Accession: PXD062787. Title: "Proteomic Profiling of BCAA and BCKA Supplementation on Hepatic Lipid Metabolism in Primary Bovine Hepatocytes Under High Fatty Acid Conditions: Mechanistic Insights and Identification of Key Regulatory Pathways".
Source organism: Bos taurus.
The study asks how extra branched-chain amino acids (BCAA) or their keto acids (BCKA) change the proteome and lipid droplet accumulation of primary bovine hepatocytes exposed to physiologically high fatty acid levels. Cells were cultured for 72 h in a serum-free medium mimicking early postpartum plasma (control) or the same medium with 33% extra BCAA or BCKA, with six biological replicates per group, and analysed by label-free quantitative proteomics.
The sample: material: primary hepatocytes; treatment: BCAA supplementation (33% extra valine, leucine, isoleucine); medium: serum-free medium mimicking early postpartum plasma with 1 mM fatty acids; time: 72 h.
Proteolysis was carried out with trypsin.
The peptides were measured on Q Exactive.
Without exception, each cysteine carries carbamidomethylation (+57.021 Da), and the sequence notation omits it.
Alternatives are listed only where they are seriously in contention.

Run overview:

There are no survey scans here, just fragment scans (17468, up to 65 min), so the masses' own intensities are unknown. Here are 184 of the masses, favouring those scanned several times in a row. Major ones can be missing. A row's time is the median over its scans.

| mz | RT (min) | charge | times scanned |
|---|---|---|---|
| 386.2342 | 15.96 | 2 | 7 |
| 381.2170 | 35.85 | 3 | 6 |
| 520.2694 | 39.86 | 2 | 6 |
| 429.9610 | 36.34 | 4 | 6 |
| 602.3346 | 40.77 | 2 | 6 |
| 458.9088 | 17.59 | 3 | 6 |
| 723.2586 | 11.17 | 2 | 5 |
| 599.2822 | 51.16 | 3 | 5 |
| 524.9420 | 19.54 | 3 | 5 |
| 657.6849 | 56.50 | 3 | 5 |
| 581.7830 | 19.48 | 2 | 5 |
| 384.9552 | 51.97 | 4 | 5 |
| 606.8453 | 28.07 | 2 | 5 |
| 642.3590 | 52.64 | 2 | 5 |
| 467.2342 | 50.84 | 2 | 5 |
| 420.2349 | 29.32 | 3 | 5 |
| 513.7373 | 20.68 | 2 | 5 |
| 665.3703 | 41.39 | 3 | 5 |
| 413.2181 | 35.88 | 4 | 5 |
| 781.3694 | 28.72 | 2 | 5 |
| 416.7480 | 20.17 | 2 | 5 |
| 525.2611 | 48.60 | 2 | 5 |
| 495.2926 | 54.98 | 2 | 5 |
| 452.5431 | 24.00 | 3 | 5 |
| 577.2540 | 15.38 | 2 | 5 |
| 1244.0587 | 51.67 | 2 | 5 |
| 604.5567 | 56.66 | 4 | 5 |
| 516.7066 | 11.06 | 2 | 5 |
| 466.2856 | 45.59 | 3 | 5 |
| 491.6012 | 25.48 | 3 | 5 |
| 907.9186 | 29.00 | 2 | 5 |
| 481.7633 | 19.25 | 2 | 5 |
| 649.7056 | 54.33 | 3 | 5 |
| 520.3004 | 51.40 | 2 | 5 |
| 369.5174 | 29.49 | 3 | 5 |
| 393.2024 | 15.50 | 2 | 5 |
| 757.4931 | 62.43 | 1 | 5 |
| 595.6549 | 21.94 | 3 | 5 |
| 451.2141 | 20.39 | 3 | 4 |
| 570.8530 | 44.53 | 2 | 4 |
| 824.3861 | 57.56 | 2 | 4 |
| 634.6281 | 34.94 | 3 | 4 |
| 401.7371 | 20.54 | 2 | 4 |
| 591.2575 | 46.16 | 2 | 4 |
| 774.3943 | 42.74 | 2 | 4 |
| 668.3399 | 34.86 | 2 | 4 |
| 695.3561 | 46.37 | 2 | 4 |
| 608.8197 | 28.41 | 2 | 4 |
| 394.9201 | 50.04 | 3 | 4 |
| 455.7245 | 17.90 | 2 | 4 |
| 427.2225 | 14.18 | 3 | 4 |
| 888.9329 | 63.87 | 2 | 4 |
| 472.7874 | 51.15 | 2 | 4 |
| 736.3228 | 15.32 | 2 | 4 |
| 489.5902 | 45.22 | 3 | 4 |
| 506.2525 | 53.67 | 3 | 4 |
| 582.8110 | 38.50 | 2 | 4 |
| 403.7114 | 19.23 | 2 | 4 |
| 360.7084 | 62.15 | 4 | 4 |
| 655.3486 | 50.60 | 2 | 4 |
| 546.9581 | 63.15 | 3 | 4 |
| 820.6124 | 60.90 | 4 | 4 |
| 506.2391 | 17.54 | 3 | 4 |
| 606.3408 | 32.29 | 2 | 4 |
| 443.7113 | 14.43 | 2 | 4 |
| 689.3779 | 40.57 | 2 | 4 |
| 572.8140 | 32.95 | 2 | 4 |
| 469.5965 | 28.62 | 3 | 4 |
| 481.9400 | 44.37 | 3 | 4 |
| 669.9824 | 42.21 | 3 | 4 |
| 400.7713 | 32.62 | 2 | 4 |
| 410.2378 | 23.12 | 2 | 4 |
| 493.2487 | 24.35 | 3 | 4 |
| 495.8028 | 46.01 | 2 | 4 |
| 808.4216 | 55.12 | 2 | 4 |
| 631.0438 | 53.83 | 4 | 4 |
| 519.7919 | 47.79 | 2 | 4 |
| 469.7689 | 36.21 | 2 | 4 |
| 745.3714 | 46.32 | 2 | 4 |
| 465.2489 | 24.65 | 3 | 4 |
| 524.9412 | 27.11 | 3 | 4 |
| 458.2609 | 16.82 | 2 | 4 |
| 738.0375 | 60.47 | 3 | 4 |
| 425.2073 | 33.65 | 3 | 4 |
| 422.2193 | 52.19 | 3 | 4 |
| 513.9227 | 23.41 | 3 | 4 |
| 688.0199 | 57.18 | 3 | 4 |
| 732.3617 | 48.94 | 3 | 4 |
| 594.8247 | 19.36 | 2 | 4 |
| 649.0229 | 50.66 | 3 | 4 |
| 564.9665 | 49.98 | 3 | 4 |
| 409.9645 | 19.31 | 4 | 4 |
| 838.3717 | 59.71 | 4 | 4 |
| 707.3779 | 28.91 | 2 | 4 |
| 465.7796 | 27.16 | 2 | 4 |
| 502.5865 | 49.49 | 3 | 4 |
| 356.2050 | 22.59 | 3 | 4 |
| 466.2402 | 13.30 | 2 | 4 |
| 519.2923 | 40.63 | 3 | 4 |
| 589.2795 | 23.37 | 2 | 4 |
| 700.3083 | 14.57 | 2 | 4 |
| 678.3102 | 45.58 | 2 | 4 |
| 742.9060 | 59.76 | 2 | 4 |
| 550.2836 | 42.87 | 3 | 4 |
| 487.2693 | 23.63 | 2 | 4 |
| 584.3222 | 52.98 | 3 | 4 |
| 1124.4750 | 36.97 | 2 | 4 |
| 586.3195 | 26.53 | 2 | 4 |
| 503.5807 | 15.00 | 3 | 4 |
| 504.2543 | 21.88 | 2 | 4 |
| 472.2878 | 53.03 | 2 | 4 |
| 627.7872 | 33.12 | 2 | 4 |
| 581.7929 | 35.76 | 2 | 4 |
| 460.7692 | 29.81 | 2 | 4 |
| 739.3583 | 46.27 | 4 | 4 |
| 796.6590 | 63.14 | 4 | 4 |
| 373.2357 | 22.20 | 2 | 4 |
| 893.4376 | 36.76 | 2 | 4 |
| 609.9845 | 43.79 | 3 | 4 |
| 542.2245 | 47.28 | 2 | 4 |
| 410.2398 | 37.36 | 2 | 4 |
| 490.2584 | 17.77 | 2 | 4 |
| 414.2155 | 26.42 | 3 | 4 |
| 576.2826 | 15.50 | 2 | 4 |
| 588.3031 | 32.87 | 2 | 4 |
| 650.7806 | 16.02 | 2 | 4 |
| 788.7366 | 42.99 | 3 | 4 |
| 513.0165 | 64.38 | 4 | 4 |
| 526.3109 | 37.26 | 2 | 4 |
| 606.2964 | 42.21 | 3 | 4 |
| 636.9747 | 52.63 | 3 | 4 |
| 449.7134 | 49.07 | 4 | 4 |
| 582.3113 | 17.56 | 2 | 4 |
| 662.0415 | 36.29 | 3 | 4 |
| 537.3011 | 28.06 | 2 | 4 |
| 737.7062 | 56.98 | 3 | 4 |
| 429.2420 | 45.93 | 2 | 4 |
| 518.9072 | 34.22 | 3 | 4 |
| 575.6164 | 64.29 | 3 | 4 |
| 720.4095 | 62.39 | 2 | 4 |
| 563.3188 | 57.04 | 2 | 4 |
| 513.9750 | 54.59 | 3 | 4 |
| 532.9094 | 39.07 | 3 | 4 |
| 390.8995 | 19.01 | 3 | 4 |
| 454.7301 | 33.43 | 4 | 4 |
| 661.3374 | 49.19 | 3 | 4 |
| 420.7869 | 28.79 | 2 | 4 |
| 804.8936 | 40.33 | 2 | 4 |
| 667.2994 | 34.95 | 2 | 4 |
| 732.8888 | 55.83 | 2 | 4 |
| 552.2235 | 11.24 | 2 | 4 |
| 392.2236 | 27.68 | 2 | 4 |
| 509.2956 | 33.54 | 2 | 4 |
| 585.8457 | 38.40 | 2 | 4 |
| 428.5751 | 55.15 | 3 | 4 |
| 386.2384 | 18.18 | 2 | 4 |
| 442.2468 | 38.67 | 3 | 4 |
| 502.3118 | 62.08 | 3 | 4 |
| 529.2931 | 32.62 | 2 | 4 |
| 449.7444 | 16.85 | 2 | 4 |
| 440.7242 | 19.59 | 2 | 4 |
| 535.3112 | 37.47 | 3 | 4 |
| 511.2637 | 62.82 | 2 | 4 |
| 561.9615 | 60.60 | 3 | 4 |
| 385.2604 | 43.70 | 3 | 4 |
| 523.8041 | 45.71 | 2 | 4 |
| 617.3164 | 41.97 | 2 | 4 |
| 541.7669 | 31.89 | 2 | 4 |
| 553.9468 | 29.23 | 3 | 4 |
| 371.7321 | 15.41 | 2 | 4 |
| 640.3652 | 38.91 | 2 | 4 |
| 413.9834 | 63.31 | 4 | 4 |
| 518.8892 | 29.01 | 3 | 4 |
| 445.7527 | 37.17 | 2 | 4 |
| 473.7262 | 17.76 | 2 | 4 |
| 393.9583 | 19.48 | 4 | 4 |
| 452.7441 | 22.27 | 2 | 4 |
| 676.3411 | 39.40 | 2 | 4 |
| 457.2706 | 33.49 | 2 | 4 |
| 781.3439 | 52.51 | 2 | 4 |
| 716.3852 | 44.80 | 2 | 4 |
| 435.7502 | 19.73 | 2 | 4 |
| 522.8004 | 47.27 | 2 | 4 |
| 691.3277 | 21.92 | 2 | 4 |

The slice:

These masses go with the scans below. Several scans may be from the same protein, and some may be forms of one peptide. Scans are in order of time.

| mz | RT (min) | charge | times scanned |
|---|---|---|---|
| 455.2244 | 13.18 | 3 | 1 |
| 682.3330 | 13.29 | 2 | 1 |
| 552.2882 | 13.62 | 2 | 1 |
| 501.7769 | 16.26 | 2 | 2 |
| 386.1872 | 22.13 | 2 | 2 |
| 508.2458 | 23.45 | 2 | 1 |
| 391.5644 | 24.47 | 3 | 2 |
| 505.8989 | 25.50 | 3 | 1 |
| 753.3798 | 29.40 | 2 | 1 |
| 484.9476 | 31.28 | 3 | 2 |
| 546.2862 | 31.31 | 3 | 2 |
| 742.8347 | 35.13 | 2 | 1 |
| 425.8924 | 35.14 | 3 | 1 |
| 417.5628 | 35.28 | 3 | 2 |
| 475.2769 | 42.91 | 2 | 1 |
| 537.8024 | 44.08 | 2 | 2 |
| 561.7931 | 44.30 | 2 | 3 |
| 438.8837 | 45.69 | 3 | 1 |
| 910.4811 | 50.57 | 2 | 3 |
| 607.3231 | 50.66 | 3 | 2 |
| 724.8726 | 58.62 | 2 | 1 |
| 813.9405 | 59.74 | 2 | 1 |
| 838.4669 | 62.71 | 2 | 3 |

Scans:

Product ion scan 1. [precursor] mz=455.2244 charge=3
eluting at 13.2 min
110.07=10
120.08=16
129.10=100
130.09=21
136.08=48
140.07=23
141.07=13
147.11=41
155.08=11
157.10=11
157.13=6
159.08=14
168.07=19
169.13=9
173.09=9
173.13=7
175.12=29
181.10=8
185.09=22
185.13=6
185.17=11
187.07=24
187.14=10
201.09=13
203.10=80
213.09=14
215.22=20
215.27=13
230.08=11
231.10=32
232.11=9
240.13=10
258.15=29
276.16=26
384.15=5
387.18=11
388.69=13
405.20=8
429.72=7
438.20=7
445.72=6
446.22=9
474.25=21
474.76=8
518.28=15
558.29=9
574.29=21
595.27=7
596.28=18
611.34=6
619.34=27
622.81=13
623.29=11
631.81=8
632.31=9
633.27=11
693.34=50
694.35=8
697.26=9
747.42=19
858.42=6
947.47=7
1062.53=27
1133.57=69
Top hit: TEADAEKTLEEK
Conf.: 0.99
Close rivals: none found
Peak assignments: 129.10 y1-H2O, 130.09 y1-NH3, 147.11 y1, 203.10 y3++, 213.09 b2-H2O, 231.10 b2, 276.16 y2, 387.18 y3-H2O, 405.20 y3, 474.25 y8++, 518.28 y4, 558.29 y10-H2O++, 619.34 y5, 622.81 y11-H2O++, 623.29 y11-NH3++, 631.81 y11++, 747.42 y6, 1062.53 y9, 1133.57 y10

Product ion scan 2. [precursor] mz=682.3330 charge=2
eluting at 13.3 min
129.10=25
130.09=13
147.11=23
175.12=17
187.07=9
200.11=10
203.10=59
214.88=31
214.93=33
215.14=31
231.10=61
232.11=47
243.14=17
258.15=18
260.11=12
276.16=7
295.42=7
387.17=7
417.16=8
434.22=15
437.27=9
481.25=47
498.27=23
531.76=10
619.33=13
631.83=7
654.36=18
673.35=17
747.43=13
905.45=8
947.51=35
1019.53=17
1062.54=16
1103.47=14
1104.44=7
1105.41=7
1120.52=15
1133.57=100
The same neutral mass as scan 1, in a different charge state and at about the same time. Shared peaks include that scan's b2, y1, y2, y5, y6, y9 and y10.
Top hit: TEADAEKTLEEK
Conf.: 0.99
Close rivals: none found
Peak assignments: 129.10 y1-H2O, 130.09 y1-NH3, 147.11 y1, 203.10 a2, 231.10 b2, 258.15 y2-H2O, 276.16 y2, 417.16 b4, 531.76 y9++, 619.33 y5, 747.43 y6, 947.51 y8, 1062.54 y9, 1133.57 y10

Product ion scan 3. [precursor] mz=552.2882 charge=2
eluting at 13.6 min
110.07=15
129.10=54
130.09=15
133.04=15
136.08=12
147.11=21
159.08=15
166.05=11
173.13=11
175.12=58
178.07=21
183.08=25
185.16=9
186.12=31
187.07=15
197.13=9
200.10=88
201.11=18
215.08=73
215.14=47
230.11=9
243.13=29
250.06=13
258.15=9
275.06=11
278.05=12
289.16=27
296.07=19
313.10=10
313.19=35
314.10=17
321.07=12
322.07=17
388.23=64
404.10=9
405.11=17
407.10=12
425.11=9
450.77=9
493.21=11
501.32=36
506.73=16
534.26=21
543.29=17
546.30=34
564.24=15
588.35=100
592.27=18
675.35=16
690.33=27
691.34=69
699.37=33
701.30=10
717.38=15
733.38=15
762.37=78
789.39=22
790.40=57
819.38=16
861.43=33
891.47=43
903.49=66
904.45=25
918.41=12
Top hit: ELVSEGQSVR
Conf.: 0.99
Close rivals: none found
Peak assignments: 175.12 y1, 215.14 a2, 243.13 b2, 543.29 p-H2O++, 546.30 y5, 675.35 y6, 762.37 y7, 861.43 y8

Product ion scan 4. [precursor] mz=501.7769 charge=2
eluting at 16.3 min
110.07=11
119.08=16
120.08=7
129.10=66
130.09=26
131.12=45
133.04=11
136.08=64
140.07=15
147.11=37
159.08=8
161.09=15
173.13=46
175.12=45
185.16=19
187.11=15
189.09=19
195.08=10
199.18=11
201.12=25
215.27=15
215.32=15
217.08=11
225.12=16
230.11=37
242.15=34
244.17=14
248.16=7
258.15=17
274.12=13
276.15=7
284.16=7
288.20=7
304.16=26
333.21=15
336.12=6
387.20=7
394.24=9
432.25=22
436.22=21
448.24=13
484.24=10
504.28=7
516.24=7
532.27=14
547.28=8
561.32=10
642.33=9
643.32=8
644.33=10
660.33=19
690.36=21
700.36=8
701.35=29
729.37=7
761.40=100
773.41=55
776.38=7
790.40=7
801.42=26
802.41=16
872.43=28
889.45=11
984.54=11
Top hit: LQAEIDSVK
Conf.: 0.99
Close rivals: none found
Peak assignments: 129.10 y1-H2O, 130.09 y1-NH3, 147.11 y1, 225.12 b2-NH3, 242.15 b2, 333.21 y3, 436.22 y8-H2O++, 448.24 y4, 561.32 y5, 690.36 y6, 761.40 y7, 872.43 y8-NH3, 889.45 y8

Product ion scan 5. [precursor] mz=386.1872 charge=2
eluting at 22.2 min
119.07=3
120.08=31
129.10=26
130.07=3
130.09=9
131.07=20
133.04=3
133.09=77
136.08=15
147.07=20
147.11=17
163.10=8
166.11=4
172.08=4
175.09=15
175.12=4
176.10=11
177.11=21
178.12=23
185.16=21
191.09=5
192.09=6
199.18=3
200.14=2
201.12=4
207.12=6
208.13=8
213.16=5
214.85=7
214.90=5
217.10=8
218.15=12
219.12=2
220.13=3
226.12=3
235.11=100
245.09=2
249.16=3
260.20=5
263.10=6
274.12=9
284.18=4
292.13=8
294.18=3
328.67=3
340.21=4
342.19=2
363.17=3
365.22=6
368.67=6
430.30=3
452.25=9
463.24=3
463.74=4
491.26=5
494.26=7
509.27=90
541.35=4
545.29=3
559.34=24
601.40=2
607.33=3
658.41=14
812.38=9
Top hit: DFGSFAK
Conf.: 0.99
Close rivals: none found
Peak assignments: 120.08 immonium F, 129.10 y1-H2O, 130.09 y1-NH3, 147.11 y1, 200.14 y2-H2O, 201.12 y2-NH3, 218.15 y2, 235.11 a2, 245.09 b2-H2O, 263.10 b2, 292.13 a3, 328.67 y6++, 363.17 int GSFA, 365.22 y3, 452.25 y4, 491.26 y5-H2O, 509.27 y5

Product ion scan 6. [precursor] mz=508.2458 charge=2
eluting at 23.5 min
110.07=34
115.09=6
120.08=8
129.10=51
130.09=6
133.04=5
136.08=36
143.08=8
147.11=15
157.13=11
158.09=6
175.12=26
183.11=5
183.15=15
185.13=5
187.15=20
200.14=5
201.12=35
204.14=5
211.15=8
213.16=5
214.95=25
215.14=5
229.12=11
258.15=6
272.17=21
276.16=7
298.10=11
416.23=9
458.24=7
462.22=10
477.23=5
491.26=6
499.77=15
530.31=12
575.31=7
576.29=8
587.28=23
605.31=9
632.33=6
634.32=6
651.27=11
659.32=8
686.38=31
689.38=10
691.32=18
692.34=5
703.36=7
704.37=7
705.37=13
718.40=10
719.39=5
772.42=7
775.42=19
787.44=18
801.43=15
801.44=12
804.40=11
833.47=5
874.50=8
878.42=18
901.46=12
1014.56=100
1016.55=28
Top hit: HCIFGEPR
Conf.: 0.90
Close rivals: none found
Peak assignments: 110.07 immonium H, 120.08 immonium F, 133.04 immonium C(cam), 158.09 y1-NH3, 175.12 y1, 272.17 y2, 298.10 b2, 458.24 y4, 605.31 y5, 718.40 y6, 878.42 y7

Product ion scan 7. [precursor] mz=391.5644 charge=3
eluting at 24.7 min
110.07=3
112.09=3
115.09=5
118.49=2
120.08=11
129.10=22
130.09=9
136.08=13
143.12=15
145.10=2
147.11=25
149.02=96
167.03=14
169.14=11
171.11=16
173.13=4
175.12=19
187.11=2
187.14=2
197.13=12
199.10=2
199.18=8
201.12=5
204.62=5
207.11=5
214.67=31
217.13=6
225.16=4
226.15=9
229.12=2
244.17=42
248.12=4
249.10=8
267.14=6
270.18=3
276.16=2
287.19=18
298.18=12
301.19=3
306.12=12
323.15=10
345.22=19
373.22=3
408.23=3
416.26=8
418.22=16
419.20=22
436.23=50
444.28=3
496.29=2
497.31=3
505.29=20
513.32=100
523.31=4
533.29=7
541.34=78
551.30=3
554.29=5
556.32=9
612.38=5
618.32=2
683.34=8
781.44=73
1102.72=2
Top hit: QHGIPVPVTPK
Conf.: 0.99
Close rivals: none found
Peak assignments: 110.07 immonium H, 129.10 y1-H2O, 130.09 y1-NH3, 147.11 y1, 226.15 y2-H2O, 244.17 y2, 248.12 b2-H2O, 249.10 b2-NH3, 267.14 b5++, 298.18 int PVT, 306.12 b3-NH3, 323.15 b3, 345.22 y3, 408.23 a4, 418.22 b4-H2O, 419.20 b4-NH3, 436.23 b4, 444.28 y4, 505.29 a5, 533.29 b5, 541.34 y5

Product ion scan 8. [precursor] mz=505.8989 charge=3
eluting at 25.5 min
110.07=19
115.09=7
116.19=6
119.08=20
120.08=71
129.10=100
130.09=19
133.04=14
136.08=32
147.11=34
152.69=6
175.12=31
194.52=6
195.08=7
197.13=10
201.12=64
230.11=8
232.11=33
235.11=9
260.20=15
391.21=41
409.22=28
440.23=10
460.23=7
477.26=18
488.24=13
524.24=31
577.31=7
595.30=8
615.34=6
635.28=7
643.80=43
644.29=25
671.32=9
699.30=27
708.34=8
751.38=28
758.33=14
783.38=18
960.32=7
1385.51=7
Top hit: TQNREESFDFSR
Conf.: 0.99
Close rivals: none found
Peak assignments: 120.08 immonium F, 175.12 y1, 230.11 b2, 391.21 y3-H2O, 409.22 y3, 524.24 y4, 635.28 y10-NH3++, 643.80 y10++, 671.32 y5, 699.30 y11-NH3++, 758.33 b6

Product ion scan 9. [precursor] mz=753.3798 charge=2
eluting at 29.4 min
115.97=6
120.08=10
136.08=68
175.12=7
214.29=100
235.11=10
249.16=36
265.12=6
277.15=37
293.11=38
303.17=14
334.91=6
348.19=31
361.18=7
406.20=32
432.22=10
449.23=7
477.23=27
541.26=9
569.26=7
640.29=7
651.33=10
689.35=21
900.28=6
Top hit: YIEHRLMMEQR
Conf.: 0.90
Close rivals: none found
Peak assignments: 136.08 immonium Y, 175.12 y1, 249.16 a2, 277.15 b2, 303.17 y2, 406.20 b3, 432.22 y3

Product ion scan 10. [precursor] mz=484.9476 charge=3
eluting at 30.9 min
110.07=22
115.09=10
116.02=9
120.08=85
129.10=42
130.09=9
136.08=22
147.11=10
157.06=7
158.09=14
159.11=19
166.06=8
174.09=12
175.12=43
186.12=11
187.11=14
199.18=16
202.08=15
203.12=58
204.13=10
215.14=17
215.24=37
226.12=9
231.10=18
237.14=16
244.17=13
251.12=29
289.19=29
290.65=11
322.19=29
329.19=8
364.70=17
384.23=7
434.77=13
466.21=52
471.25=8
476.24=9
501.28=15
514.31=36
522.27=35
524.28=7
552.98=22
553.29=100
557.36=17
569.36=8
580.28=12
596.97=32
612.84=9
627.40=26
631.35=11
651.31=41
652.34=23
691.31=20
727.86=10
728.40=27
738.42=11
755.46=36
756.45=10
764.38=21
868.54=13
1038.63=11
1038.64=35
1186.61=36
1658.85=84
Top hit: NSNVGLIQLNRPK
Conf.: 0.99
Close rivals: none found
Peak assignments: 129.10 y1-H2O, 130.09 y1-NH3, 147.11 y1, 174.09 a2, 202.08 b2, 244.17 y2, 434.77 y7++, 514.31 y4, 569.36 y10++, 627.40 y5, 738.42 y6-NH3, 755.46 y6, 868.54 y7, 1038.64 y9
Probably co-isolated: VHNDPQLEAEFR (3+), giving 175.12 y1, 237.14 b2, 322.19 y2, 466.21 b4, 522.27 y4, 651.31 y5, 691.31 b6

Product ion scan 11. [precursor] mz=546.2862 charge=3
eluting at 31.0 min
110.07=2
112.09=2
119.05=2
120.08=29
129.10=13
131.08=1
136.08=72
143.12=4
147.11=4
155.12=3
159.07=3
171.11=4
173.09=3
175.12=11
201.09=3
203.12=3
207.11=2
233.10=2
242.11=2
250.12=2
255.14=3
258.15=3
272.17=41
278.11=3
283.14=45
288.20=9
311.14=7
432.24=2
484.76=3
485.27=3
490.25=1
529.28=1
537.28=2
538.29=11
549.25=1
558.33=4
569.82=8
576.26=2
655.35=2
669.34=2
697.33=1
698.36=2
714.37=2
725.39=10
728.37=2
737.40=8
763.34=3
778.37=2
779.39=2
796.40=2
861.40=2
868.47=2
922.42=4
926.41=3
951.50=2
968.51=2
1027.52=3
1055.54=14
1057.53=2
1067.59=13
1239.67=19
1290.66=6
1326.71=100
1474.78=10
Top hit: YFSTAVSRPGLGEPR
Conf.: 0.99
Close rivals: none found
Peak assignments: 112.09 immonium R-NH3, 120.08 immonium F, 136.08 immonium Y, 143.12 int AV-CO, 171.11 int AV, 173.09 int TA, 175.12 y1, 255.14 y2-NH3, 272.17 y2, 283.14 a2, 311.14 b2, 432.24 y8-H2O++, 484.76 y9++, 569.82 y11++, 655.35 y13-NH3++, 725.39 y7, 728.37 y14-H2O++, 737.40 y14++, 951.50 y9-NH3, 968.51 y9, 1067.59 y10, 1239.67 y12, 1326.71 y13

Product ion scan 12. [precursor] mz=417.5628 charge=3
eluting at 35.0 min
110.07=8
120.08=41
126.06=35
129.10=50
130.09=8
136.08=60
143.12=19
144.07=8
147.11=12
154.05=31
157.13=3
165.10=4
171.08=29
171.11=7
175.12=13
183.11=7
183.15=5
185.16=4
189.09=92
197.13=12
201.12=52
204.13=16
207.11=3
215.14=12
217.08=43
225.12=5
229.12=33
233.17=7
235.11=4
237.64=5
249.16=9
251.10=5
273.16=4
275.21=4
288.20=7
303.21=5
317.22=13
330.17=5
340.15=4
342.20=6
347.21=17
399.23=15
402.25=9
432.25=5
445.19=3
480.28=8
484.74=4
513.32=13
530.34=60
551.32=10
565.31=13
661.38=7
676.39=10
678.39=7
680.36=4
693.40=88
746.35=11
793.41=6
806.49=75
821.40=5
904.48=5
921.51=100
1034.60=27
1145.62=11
Top hit: SEIDLYNIRK
Conf.: 0.99
Close rivals: none found
Peak assignments: 129.10 y1-H2O, 130.09 y1-NH3, 136.08 immonium Y, 147.11 y1, 189.09 a2, 201.12 int ID-CO, 217.08 b2, 229.12 int ID, 303.21 y2, 330.17 b3, 342.20 int IDL, 347.21 y5++, 445.19 b4, 513.32 y4-NH3, 530.34 y4, 693.40 y5, 806.49 y6, 904.48 y7-NH3, 921.51 y7, 1034.60 y8, 1145.62 y9-H2O
Probably co-isolated: MKEIAEAYLGK (3+), giving 204.13 y2, 317.22 y3, 480.28 y4, 551.32 y5, 680.36 y6

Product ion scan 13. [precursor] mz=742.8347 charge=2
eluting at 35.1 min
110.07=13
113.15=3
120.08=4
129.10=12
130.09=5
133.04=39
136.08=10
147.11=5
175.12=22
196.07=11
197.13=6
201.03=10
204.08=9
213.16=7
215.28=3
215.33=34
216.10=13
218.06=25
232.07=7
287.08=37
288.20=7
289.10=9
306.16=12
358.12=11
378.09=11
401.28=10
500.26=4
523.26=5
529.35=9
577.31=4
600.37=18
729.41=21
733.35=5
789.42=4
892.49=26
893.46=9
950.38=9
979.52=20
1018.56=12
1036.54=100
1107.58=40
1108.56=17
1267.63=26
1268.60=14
Top hit: GCCAGSYEAQLLR
Conf.: 0.99
Close rivals: none found
Peak assignments: 133.04 immonium C(cam), 136.08 immonium Y, 175.12 y1, 204.08 int CA-CO, 216.10 int AGS, 218.06 b2, 232.07 int CA, 288.20 y2, 289.10 int CAG, 378.09 b3, 401.28 y3, 529.35 y4, 892.49 y7, 979.52 y8, 1036.54 y9, 1107.58 y10, 1267.63 y11

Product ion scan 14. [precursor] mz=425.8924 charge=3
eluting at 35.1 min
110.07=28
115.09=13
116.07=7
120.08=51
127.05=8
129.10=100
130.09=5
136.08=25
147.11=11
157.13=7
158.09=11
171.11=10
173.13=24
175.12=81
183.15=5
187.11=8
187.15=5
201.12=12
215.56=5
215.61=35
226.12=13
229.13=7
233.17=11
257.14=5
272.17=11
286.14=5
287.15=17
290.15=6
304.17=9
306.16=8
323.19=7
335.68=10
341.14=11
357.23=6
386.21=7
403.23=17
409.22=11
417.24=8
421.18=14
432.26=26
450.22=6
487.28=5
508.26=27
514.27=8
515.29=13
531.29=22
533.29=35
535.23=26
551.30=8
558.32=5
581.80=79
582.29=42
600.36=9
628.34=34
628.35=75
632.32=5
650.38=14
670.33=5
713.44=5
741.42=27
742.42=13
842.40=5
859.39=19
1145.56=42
Top hit: LFRPNLNMDR
Conf.: 0.99
Close rivals: none found
Peak assignments: 120.08 immonium F, 158.09 y1-NH3, 175.12 y1, 233.17 a2, 290.15 y2, 306.16 b5-NH3++, 421.18 y3, 508.26 y8++, 535.23 y4, 581.80 y9++, 600.36 a5, 628.35 b5, 842.40 y7-NH3, 859.39 y7, 1145.56 y9-NH3
Probably co-isolated: KVFASLPQVER (3+), giving 403.23 y3, 531.29 y4, 628.34 y5, 741.42 y6

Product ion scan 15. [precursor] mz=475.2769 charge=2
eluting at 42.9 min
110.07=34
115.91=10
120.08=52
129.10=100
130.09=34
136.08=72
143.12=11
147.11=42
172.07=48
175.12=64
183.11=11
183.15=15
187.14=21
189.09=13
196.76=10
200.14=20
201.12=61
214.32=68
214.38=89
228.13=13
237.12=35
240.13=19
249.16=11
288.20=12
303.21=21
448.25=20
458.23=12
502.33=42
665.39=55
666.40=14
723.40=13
Top hit: GNIYTLIR
Conf.: 0.95
Close rivals: none found
Peak assignments: 136.08 immonium Y, 172.07 b2, 175.12 y1, 288.20 y2, 502.33 y4, 665.39 y5

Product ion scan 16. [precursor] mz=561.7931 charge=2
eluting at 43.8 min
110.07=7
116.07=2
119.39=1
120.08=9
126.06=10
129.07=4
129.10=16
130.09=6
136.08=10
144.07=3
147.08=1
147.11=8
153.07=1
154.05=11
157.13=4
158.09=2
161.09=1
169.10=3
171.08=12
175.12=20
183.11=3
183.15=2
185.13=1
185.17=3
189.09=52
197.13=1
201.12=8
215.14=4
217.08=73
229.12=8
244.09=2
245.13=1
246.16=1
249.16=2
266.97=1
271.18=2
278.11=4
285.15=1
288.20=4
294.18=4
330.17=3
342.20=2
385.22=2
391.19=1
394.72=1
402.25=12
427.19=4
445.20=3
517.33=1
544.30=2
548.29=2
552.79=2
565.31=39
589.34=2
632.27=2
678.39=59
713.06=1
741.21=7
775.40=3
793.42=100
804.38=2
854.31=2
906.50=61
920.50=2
Compared with scan 12, the neutral mass is about 128.09 Da lighter. Shared peaks include scan 12's b2, b3 and b4. Moved by the same mass: that scan's y2 to 175.12 (y1 here), y4 to 402.25 (y3 here), y5 to 565.31 (y4 here), y6 to 678.39 (y5 here), y7 to 793.42 (y6 here).
Top hit: SEIDLYNIR
Conf.: 0.99
Close rivals: none found
Peak assignments: 136.08 immonium Y, 158.09 y1-NH3, 175.12 y1, 189.09 a2, 201.12 int ID-CO, 217.08 b2, 229.12 int ID, 271.18 y2-NH3, 278.11 int YN, 288.20 y2, 330.17 b3, 342.20 int IDL, 385.22 y3-NH3, 402.25 y3, 427.19 b4-H2O, 445.20 b4, 548.29 y4-NH3, 552.79 p-H2O++, 565.31 y4, 678.39 y5, 793.42 y6, 906.50 y7

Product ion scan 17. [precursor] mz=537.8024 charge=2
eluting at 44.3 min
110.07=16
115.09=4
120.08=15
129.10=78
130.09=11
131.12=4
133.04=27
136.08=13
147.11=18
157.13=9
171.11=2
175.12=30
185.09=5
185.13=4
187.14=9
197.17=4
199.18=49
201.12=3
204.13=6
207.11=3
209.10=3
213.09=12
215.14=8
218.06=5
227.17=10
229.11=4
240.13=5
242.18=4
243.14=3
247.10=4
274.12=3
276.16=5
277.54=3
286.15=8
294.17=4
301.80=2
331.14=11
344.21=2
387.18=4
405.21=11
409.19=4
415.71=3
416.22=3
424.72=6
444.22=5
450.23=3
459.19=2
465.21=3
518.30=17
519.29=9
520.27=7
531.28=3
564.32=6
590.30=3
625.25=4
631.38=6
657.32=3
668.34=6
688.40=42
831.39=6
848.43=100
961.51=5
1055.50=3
Top hit: LLCGLLTER
Conf.: 0.99
Close rivals: none found
Peak assignments: 133.04 immonium C(cam), 171.11 int GL, 175.12 y1, 187.14 int LT-CO, 199.18 a2, 215.14 int LT, 218.06 int CG, 227.17 b2, 274.12 int LC, 286.15 y2-H2O, 331.14 int LCG, 405.21 y3, 415.71 y7-H2O++, 424.72 y7++, 518.30 y4, 631.38 y5, 688.40 y6, 831.39 y7-NH3, 848.43 y7, 961.51 y8

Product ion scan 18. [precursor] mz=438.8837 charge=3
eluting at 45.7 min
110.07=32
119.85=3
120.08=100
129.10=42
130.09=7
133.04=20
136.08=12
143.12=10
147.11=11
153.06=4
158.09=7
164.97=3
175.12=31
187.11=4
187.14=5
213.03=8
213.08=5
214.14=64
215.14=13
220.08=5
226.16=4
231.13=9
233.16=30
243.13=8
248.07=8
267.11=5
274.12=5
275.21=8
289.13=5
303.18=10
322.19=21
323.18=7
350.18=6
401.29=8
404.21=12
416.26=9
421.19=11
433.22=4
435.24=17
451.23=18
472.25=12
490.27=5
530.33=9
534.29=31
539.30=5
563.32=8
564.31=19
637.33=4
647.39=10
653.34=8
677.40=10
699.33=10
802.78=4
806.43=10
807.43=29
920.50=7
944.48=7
Top hit: SCFLCLVCKK
Conf.: 0.99
Close rivals: none found
Peak assignments: 120.08 immonium F, 129.10 y1-H2O, 130.09 y1-NH3, 133.04 immonium C(cam), 147.11 y1, 220.08 a2, 248.07 b2, 275.21 y2, 404.21 y6++, 421.19 int CFL, 435.24 y3, 534.29 y8++, 647.39 y5, 807.43 y6, 920.50 y7

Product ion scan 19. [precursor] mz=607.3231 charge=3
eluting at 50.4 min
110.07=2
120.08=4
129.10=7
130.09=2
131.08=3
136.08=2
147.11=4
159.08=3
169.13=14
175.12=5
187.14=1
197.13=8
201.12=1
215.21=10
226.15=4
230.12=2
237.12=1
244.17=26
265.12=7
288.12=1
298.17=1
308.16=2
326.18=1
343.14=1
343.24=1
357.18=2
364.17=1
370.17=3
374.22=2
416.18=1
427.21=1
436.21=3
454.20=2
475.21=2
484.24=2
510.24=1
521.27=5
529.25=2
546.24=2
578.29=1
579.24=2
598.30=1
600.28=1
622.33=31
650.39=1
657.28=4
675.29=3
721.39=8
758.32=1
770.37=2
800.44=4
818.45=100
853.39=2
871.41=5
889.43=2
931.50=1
Top hit: SATQSAEITIPVTFQAR
Conf.: 0.99
Close rivals: none found
Peak assignments: 120.08 immonium F, 131.08 a2, 159.08 b2, 169.13 int PV-CO, 175.12 y1, 197.13 int PV, 201.12 int VT, 230.12 int TQ, 288.12 int SAE, 298.17 int PVT, 370.17 b4-H2O, 374.22 y3, 416.18 int QSAE, 475.21 b5, 622.33 y5, 657.28 b7-H2O, 675.29 b7, 721.39 y6, 770.37 b8-H2O, 800.44 y7-H2O, 818.45 y7, 871.41 b9-H2O, 889.43 b9

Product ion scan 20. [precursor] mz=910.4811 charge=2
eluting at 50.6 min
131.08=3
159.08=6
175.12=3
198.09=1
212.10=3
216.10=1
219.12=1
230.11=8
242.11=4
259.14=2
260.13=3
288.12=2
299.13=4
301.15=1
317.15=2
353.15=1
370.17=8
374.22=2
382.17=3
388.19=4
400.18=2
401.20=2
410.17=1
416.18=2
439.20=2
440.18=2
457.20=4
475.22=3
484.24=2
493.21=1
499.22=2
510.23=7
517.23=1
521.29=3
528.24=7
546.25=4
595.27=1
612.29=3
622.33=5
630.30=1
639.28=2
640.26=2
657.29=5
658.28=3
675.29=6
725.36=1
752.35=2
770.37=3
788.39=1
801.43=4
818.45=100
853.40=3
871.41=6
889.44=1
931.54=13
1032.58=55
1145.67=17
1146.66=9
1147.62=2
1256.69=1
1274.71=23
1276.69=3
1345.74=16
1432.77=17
The same neutral mass as scan 19, at another charge and at about the same time. Recurring here: that scan's b2, b5, b7, b9, y1, y3, y5 and y7.
Top hit: SATQSAEITIPVTFQAR
Conf.: 0.99
Close rivals: none found
Peak assignments: 131.08 a2, 159.08 b2, 175.12 y1, 198.09 int QS-H2O, 212.10 int TQ-H2O, 216.10 int QS, 230.11 int TQ, 242.11 b3-H2O, 260.13 b3, 288.12 int SAE, 299.13 int TQS-H2O, 301.15 int ATQ, 317.15 int TQS, 370.17 b4-H2O, 374.22 y3, 388.19 b4, 401.20 int SAEI, 416.18 int QSAE, 457.20 b5-H2O, 475.22 b5, 521.29 y4, 528.24 b6-H2O, 546.25 b6, 622.33 y5, 657.29 b7-H2O, 658.28 b7-NH3, 675.29 b7, 770.37 b8-H2O, 788.39 b8, 801.43 y7-NH3, 818.45 y7, 871.41 b9-H2O, 889.44 b9, 931.54 y8, 1032.58 y9, 1145.67 y10, 1256.69 y11-H2O, 1274.71 y11, 1345.74 y12, 1432.77 y13

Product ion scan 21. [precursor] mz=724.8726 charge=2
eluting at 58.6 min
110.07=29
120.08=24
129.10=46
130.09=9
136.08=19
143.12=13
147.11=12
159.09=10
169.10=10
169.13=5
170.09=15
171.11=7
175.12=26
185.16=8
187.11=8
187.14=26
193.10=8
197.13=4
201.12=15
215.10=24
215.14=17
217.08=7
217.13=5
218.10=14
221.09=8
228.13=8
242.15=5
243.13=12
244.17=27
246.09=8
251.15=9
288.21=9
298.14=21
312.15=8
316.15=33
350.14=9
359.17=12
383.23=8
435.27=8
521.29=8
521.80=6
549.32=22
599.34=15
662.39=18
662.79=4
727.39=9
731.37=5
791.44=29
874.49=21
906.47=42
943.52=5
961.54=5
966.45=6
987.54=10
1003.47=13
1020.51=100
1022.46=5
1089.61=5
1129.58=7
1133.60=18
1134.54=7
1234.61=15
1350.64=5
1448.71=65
Top hit: VDTLNDEINFLR
Conf.: 0.99
Close rivals: none found
Peak assignments: 120.08 immonium F, 175.12 y1, 187.11 a2, 215.10 b2, 288.21 y2, 298.14 b3-H2O, 316.15 b3, 435.27 y3, 549.32 y4, 662.39 y5, 791.44 y6, 906.47 y7, 1003.47 y8-NH3, 1020.51 y8, 1133.60 y9

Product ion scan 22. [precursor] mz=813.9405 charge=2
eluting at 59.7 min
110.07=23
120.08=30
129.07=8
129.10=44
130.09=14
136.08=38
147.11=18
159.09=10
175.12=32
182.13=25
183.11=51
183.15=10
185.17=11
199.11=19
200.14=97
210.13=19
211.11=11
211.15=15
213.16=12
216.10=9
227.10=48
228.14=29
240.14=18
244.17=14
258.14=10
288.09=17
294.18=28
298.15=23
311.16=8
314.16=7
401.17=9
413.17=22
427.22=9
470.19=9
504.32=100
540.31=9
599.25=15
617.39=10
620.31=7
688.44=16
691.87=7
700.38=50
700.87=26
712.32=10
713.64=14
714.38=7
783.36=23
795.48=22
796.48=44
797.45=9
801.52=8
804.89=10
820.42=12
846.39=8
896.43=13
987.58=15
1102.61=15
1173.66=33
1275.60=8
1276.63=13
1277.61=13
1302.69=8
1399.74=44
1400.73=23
Top hit: QVPEADGELALPLFK
Conf.: 0.99
Close rivals: none found
Peak assignments: 120.08 immonium F, 129.10 y1-H2O, 130.09 y1-NH3, 147.11 y1, 199.11 int PE-CO, 200.14 a2, 210.13 b2-H2O, 211.11 b2-NH3, 227.10 int PE, 228.14 b2, 294.18 y2, 413.17 int PEAD, 470.19 int PEADG, 504.32 y4, 617.39 y5, 688.44 y6, 691.87 y13-NH3++, 700.38 y13++, 801.52 y7, 987.58 y9, 1102.61 y10, 1173.66 y11, 1302.69 y12, 1399.74 y13

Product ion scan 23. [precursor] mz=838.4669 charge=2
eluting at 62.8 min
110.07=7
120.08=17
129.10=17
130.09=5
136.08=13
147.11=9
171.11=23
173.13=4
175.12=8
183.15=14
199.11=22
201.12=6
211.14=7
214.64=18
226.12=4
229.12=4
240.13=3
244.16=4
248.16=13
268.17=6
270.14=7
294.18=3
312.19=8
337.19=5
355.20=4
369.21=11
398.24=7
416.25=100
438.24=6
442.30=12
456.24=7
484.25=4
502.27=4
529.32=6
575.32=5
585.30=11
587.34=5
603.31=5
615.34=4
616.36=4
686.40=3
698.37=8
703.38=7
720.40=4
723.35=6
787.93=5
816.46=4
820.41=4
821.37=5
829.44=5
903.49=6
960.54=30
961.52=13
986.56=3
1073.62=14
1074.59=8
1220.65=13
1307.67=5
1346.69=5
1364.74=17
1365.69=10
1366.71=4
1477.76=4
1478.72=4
Top hit: TPIGSFLGSLSSLPATK
Conf.: 0.99
Close rivals: none found
Peak assignments: 120.08 immonium F, 129.10 y1-H2O, 130.09 y1-NH3, 147.11 y1, 171.11 a2, 173.13 int SL-CO, 183.15 int PI-CO, 199.11 b2, 201.12 int SL, 211.14 int PI, 248.16 y2, 270.14 int PAT, 294.18 b3-H2O, 312.19 b3, 355.20 int PIGS, 369.21 b4, 398.24 y4-H2O, 416.25 y4, 438.24 b5-H2O, 456.24 b5, 575.32 a6, 585.30 b6-H2O, 603.31 b6, 616.36 y6, 787.93 y16++, 960.54 y10, 1073.62 y11, 1364.74 y14

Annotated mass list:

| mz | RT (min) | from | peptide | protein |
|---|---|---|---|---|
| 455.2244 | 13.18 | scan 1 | TEADAEKTLEEK | NCL |
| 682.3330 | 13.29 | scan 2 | TEADAEKTLEEK | NCL |
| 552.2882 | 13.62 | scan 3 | ELVSEGQSVR | MCM7 |
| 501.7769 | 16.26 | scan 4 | LQAEIDSVK | KRT7 (or a close relative) |
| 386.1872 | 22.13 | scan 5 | DFGSFAK | SOD2 |
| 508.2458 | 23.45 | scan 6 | HCIFGEPR | MAGE domain-containing protein (A0A3Q1MHK1) |
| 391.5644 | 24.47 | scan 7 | QHGIPVPVTPK | ASS1 |
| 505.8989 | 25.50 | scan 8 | TQNREESFDFSR | TJP2 |
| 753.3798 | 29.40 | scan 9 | YIEHRLMMEQR | MCM7 |
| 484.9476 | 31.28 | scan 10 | NSNVGLIQLNRPK | ECHS1 |
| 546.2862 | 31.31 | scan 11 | YFSTAVSRPGLGEPR | MHC class I lymphocyte antigen mRNA, 3' end (Q30304) |
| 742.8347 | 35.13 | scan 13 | GCCAGSYEAQLLR | PYCR3 |
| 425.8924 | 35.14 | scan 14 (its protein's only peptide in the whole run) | LFRPNLNMDR | BCAT1 (rests on one peptide) |
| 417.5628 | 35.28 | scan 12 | SEIDLYNIRK | ANXA5 |
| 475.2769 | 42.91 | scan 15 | GNIYTLIR | MAGE domain-containing protein (A0A3Q1MHK1) |
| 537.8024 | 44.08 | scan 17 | LLCGLLTER | MIF |
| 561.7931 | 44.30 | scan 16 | SEIDLYNIR | ANXA5 |
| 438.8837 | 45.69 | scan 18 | SCFLCLVCKK | CSRP1 |
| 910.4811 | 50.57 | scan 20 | SATQSAEITIPVTFQAR | HSPB1 |
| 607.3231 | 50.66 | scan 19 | SATQSAEITIPVTFQAR | HSPB1 |
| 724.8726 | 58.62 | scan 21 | VDTLNDEINFLR | KRT7 (or a close relative) |
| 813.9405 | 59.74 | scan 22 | QVPEADGELALPLFK | NDUFV3 |
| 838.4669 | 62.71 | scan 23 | TPIGSFLGSLSSLPATK | ACAT1 |

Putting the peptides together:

- Scans 3 and 9: 2 peptides of DNA replication licensing factor MCM7 (MCM7, Q3ZBH9). These scans cover residues 102-112 and 667-676 of its 719 residues.
- Scans 4 and 21: 2 peptides of Keratin, type II cytoskeletal 7 (KRT7, Q29S21). These scans cover residues 216-227 and 319-327 of its 466 residues.
- Scans 6 and 15: 2 peptides of MAGE domain-containing protein (LOC789863, A0A3Q1MHK1). These scans cover residues 172-179 and 235-242 of its 343 residues.
- Scans 12 and 16: 2 peptides of Annexin A5 (ANXA5, P81287). These scans cover residues 277-286 of its 321 residues.